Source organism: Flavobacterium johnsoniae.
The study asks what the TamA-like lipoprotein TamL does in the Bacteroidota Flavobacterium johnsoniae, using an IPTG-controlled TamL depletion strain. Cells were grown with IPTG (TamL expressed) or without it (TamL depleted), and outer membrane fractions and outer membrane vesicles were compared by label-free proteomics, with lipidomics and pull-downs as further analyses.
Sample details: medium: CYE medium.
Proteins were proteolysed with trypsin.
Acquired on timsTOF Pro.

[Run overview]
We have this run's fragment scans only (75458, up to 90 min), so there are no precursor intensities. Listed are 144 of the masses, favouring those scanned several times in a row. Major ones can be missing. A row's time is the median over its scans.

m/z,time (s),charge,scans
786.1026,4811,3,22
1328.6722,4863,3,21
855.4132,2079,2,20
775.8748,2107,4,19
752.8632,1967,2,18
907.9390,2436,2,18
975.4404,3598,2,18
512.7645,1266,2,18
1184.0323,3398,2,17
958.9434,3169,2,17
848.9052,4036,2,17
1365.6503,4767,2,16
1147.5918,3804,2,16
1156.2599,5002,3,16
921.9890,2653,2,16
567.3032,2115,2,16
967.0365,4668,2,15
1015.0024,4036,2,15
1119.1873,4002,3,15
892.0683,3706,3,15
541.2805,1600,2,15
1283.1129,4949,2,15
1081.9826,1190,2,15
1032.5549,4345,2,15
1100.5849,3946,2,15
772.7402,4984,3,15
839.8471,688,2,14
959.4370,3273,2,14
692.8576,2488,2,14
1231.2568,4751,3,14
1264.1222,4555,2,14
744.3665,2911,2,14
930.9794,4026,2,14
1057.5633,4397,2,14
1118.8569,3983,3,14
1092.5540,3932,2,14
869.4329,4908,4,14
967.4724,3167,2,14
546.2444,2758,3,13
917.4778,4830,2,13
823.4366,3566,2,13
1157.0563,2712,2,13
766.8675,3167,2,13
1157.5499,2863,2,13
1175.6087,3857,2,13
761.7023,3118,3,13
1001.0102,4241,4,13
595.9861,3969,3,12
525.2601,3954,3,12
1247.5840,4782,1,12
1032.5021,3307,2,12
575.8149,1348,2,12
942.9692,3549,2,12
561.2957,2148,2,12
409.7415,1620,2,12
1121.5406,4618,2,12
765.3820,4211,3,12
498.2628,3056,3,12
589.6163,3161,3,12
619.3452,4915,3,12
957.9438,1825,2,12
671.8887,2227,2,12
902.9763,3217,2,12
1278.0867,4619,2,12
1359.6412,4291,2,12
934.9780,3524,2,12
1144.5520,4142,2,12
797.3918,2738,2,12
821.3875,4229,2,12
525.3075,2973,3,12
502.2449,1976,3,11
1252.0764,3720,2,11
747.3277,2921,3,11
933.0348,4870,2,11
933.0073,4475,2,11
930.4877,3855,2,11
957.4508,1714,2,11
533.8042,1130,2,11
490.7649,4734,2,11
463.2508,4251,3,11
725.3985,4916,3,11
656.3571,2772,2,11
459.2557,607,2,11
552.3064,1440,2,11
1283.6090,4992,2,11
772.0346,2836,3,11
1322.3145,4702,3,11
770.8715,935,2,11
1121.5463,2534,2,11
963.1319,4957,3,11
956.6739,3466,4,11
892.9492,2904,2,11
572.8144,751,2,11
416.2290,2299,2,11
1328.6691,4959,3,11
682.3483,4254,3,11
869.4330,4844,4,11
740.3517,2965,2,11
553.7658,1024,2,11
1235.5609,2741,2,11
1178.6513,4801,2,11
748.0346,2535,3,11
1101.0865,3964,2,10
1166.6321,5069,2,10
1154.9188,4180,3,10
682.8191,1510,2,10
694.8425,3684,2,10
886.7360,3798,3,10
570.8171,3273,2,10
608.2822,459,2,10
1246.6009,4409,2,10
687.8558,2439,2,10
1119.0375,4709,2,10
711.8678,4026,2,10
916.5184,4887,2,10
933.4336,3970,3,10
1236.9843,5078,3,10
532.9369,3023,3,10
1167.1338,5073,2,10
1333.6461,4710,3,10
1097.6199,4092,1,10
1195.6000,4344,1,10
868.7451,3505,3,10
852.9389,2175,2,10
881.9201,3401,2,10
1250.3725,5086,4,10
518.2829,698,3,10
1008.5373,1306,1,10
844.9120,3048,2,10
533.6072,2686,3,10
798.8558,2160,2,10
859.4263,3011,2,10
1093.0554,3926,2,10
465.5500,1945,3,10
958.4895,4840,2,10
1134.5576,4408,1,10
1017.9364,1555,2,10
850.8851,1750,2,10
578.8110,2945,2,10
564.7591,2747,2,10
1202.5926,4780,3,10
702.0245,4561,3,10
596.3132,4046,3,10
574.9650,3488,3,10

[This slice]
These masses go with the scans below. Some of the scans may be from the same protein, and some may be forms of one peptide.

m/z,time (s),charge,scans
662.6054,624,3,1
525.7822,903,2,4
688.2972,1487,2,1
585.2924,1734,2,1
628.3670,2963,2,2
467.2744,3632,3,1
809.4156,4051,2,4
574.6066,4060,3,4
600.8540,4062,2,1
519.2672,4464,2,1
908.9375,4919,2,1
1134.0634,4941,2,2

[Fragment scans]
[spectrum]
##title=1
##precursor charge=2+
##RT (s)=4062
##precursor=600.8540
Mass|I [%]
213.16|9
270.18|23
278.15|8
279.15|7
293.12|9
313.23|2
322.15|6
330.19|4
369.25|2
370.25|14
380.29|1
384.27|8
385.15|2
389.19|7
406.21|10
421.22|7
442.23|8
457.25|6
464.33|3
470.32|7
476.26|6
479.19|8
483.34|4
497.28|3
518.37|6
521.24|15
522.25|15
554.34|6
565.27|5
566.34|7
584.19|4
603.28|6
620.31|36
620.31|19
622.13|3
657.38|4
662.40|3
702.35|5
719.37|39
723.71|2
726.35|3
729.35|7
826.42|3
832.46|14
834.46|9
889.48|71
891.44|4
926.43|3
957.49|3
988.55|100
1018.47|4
Potential peptides: {"LVVGIVVDQMK": 0.99}
From: Predicted pyrophosphatase or phosphodiesterase, AlkP superfamily (SAMN05444388_102662, A0A1M5JRF8)
What each peak is: 213.16 -> b2; 270.18 -> int VGI; 278.15 -> y2; 369.25 -> b4; 389.19 -> y3-NH3; 406.21 -> y3; 442.23 -> int VVDQ; 464.33 -> b5-H2O; 521.24 -> y4; 603.28 -> y5-NH3; 620.31 -> y5; 702.35 -> y6-NH3; 719.37 -> y6; 832.46 -> y7; 889.48 -> y8; 988.55 -> y9

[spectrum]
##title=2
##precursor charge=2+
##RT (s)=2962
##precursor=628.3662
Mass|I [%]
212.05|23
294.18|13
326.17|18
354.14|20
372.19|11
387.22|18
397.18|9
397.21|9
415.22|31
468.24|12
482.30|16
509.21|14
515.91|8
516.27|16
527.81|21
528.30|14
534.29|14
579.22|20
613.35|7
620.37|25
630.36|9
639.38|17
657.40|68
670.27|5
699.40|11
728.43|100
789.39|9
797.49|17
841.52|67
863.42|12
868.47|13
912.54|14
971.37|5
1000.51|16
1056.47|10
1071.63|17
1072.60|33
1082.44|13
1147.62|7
Potential peptides: {"AITEIAPTIAQK": 0.90}
From: Predicted pyrophosphatase or phosphodiesterase, AlkP superfamily (SAMN05444388_102662, A0A1M5JRF8)
What each peak is: 387.22 -> a4; 397.21 -> b4-H2O; 415.22 -> b4; 528.30 -> b5; 639.38 -> y6-H2O; 657.40 -> y6; 728.43 -> y7; 841.52 -> y8

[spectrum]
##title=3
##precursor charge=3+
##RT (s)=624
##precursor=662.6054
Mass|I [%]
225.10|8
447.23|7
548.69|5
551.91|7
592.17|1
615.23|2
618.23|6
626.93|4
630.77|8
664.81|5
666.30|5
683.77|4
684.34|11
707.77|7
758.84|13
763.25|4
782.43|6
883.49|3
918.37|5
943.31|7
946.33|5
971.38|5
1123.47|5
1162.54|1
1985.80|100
Potential peptides: {"GC(+57.02)DHGQC(+57.02)GAC(+57.02)TVHVNGTR": 0.90}
From: (2Fe-2S)-binding domain protein (Fjoh_4202, A5FC66)
What each peak is: 447.23 -> y4; 551.91 -> y15³⁺; 666.30 -> y12²⁺; 758.84 -> y14²⁺; 782.43 -> y7; 883.49 -> y8; 943.31 -> b9

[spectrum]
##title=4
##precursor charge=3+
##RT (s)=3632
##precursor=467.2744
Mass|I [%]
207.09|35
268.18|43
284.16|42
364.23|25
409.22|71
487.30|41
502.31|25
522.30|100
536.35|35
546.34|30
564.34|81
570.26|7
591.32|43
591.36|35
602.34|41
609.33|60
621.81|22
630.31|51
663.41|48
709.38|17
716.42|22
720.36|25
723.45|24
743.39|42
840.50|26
Potential peptides: {"LLHSLVQSLYAR": 0.90}
From: UvrABC system protein B (uvrB, A5FHX1)
What each peak is: 364.23 -> b3; 409.22 -> y3; 522.30 -> y4; 546.34 -> b5-H2O; 591.32 -> y5-H2O; 609.33 -> y5; 663.41 -> b6; 720.36 -> y6-NH3

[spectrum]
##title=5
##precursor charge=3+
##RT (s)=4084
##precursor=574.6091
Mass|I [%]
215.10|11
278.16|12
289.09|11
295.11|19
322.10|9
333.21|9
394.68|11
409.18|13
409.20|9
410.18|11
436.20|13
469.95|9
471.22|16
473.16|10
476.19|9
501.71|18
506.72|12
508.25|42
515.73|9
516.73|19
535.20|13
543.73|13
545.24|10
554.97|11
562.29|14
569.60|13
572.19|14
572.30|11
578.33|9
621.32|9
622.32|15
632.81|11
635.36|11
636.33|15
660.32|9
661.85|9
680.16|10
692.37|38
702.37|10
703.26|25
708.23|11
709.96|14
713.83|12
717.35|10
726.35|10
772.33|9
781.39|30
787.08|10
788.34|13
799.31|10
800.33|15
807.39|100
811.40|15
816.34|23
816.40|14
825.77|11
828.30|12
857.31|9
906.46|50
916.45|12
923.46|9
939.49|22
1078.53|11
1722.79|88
Potential peptides: {"C(+57.02)GAYHNIVDAITEMK": 0.90}
From: (2Fe-2S)-binding domain protein (Fjoh_4202, A5FC66)
What each peak is: 289.09 -> b3; 295.11 -> b5²⁺; 506.72 -> b9-H2O²⁺; 508.25 -> y4; 515.73 -> b9²⁺; 621.32 -> y5; 692.37 -> y6; 703.26 -> b6; 713.83 -> b13-H2O²⁺; 717.35 -> y12²⁺; 781.39 -> y14²⁺; 788.34 -> b14²⁺; 799.31 -> b7-NH3; 807.39 -> y7; 816.34 -> b7; 906.46 -> y8

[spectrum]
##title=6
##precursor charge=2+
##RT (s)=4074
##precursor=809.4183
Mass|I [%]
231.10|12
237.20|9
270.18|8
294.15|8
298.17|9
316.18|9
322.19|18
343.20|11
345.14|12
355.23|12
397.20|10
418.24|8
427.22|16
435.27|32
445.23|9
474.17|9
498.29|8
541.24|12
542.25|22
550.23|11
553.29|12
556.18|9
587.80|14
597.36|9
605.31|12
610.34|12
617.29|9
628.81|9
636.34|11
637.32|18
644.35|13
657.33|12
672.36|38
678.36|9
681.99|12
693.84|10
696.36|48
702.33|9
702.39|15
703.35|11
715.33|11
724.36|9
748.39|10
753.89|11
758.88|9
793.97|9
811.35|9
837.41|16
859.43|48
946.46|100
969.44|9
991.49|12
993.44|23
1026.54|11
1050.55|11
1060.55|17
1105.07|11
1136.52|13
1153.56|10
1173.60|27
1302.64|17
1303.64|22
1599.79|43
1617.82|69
Potential peptides: {"TLTENLSYSSSIFR": 0.90}
From: Uncharacterized membrane protein YccC (SAMN05444388_105274, A0A1M5P8F5)
What each peak is: 231.10 -> int TE; 298.17 -> b3-H2O; 316.18 -> b3; 322.19 -> y2; 345.14 -> int TEN; 418.24 -> y3-NH3; 427.22 -> b4-H2O; 435.27 -> y3; 445.23 -> b4; 542.25 -> b5-NH3; 672.36 -> b6; 678.36 -> y6-H2O; 696.36 -> y6; 758.88 -> y13²⁺; 859.43 -> y7; 946.46 -> y8; 991.49 -> b9-H2O; 1173.60 -> y10; 1302.64 -> y11; 1303.64 -> y11 M+1

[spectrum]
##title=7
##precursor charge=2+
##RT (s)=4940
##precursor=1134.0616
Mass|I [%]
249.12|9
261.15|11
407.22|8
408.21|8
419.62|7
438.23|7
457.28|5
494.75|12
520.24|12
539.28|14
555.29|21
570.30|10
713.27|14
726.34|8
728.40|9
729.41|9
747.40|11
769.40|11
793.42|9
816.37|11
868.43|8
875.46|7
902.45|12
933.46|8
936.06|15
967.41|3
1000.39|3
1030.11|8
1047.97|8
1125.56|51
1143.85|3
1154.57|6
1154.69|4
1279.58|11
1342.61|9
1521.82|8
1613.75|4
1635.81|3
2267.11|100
Potential peptides: {"TFGVDLIQNYSNFNVFFNK": 0.90}
From: Predicted pyrophosphatase or phosphodiesterase, AlkP superfamily (SAMN05444388_102662, A0A1M5JRF8)
What each peak is: 249.12 -> b2; 261.15 -> y2; 520.24 -> b5; 555.29 -> y4; 728.40 -> b7-H2O; 1125.56 -> precursor-NH3²⁺; 1613.75 -> b14; 2267.11 -> precursor

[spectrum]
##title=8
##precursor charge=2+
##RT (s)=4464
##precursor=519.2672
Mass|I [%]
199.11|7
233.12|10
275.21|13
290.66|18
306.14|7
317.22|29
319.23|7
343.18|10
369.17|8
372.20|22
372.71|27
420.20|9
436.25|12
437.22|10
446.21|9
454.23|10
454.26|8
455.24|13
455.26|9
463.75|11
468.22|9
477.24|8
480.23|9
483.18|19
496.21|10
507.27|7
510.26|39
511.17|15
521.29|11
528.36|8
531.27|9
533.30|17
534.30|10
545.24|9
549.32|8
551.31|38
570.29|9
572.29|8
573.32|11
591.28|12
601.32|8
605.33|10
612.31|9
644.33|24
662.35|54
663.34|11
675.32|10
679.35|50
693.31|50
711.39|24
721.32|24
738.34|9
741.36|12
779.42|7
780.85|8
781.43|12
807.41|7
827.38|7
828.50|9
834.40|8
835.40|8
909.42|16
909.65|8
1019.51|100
Potential peptides: {"KNAYDELGK": 0.40}
From: Esterase (Fjoh_0827, A5FLR2), if the peptide is right
What each peak is: 317.22 -> y3; 446.21 -> b8²⁺; 477.24 -> b4; 510.26 -> precursor-H2O²⁺; 693.31 -> a6; 721.32 -> b6; 834.40 -> b7; 909.42 -> y8

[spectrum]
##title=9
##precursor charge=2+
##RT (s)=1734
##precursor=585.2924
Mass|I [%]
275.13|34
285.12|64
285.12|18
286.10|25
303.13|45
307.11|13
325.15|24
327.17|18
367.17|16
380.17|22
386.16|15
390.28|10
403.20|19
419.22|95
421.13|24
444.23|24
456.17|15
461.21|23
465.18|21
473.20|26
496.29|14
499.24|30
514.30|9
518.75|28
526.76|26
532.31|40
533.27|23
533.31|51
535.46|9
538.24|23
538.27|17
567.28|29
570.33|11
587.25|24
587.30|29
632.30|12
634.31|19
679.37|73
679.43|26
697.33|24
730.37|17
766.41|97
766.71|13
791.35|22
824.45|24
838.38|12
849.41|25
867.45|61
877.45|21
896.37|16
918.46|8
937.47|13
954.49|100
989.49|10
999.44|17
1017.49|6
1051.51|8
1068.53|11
Potential peptides: {"TNSTSFLNASK": 0.99}
From: Uncharacterized membrane protein YccC (SAMN05444388_105274, A0A1M5P8F5)
What each peak is: 275.13 -> a3; 286.10 -> b3-NH3; 303.13 -> b3; 419.22 -> y4; 473.20 -> b5-H2O; 514.30 -> y5-H2O; 532.31 -> y5; 679.37 -> y6; 766.41 -> y7; 867.45 -> y8; 954.49 -> y9; 1068.53 -> y10

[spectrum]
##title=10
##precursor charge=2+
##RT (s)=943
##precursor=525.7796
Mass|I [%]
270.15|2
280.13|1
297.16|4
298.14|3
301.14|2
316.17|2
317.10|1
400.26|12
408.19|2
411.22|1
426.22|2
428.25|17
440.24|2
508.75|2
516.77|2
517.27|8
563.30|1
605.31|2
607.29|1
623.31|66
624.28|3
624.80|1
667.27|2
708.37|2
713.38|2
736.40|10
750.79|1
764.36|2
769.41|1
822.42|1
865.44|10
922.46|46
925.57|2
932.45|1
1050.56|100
Potential peptides: {"KGEIPTSYR": 0.99}
From: Uncharacterized membrane protein YccC (SAMN05444388_105274, A0A1M5P8F5)
What each peak is: 297.16 -> b3-H2O; 298.14 -> b3-NH3; 400.26 -> a4; 408.19 -> y3-NH3; 411.22 -> b4-NH3; 428.25 -> b4; 516.77 -> precursor-H2O²⁺; 517.27 -> precursor-NH3²⁺; 605.31 -> y5-H2O; 623.31 -> y5; 713.38 -> b7; 736.40 -> y6; 865.44 -> y7; 922.46 -> y8; 1050.56 -> precursor

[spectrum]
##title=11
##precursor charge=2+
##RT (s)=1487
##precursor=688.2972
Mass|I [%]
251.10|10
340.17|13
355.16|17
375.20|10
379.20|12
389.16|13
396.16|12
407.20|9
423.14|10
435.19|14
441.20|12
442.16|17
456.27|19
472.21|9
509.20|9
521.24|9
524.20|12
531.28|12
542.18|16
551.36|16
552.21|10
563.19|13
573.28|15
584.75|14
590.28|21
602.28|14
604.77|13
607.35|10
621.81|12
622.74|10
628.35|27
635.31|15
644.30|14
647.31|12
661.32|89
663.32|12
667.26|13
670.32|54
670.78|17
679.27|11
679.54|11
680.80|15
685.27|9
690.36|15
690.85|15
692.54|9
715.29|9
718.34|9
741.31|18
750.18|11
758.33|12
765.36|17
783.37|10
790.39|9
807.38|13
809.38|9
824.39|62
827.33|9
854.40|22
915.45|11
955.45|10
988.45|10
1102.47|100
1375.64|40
Potential peptides: {"LC(+57.02)DYYAENAEK": 0.99}
From: Aldehyde dehydrogenase (Fjoh_4244, A5FC19)
What each peak is: 389.16 -> b3; 442.16 -> int DYY; 552.21 -> b4; 590.28 -> y5; 644.30 -> y6-NH3; 661.32 -> y6; 824.39 -> y7; 1102.47 -> y9

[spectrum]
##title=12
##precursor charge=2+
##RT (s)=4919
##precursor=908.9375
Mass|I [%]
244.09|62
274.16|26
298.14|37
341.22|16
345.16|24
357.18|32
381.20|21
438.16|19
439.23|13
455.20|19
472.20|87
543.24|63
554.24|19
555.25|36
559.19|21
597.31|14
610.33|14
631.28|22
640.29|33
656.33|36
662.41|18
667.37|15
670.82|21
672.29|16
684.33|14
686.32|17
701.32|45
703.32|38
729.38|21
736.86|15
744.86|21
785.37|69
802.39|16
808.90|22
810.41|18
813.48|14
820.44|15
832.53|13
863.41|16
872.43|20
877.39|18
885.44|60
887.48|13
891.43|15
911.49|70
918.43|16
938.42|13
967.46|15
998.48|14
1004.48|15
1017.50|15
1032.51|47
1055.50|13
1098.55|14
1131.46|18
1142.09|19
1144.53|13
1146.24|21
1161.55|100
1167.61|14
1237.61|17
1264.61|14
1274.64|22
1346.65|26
Potential peptides: {"NELDALEFAIFDYEK": 0.99}
From: Uncharacterized membrane protein YccC (SAMN05444388_105274, A0A1M5P8F5)
What each peak is: 244.09 -> b2; 357.18 -> b3; 439.23 -> y3; 472.20 -> b4; 543.24 -> b5; 554.24 -> y4; 656.33 -> b6; 701.32 -> y5; 785.37 -> b7; 885.44 -> y7; 1032.51 -> y8; 1098.55 -> b10-H2O; 1144.53 -> y9-NH3; 1161.55 -> y9; 1274.64 -> y10

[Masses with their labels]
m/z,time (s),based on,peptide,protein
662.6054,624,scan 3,GC(+57.02)DHGQC(+57.02)GAC(+57.02)TVHVNGTR,(2Fe-2S)-binding domain protein (A5FC66)
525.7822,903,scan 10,KGEIPTSYR,Uncharacterized membrane protein YccC (A0A1M5P8F5)
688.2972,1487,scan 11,LC(+57.02)DYYAENAEK,Aldehyde dehydrogenase (A5FC19)
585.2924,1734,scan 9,TNSTSFLNASK,Uncharacterized membrane protein YccC (A0A1M5P8F5)
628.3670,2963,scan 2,AITEIAPTIAQK,"Predicted pyrophosphatase or phosphodiesterase, AlkP superfamily (A0A1M5JRF8)"
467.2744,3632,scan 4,LLHSLVQSLYAR,uvrB
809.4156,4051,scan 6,TLTENLSYSSSIFR,Uncharacterized membrane protein YccC (A0A1M5P8F5)
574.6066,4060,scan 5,C(+57.02)GAYHNIVDAITEMK,(2Fe-2S)-binding domain protein (A5FC66)
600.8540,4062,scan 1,LVVGIVVDQMK,"Predicted pyrophosphatase or phosphodiesterase, AlkP superfamily (A0A1M5JRF8)"
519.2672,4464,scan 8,KNAYDELGK (only a guess),"Esterase (A5FLR2), if the peptide is right"
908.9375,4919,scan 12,NELDALEFAIFDYEK,Uncharacterized membrane protein YccC (A0A1M5P8F5)
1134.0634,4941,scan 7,TFGVDLIQNYSNFNVFFNK,"Predicted pyrophosphatase or phosphodiesterase, AlkP superfamily (A0A1M5JRF8)"

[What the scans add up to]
- Scans 1, 2 and 7: 3 peptides of Predicted pyrophosphatase or phosphodiesterase, AlkP superfamily (SAMN05444388_102662, A0A1M5JRF8). These scans cover residues 24-34, 380-398 and 506-517 of its 539 residues.
- Scans 3 and 5: 2 peptides of (2Fe-2S)-binding domain protein (Fjoh_4202, A5FC66). These scans cover residues 123-140 and 220-234 of its 240 residues.
- Scans 6, 9, 10 and 12: 4 peptides of Uncharacterized membrane protein YccC (SAMN05444388_105274, A0A1M5P8F5). These scans cover residues 9-19, 304-318, 382-395 and 568-576 of its 740 residues.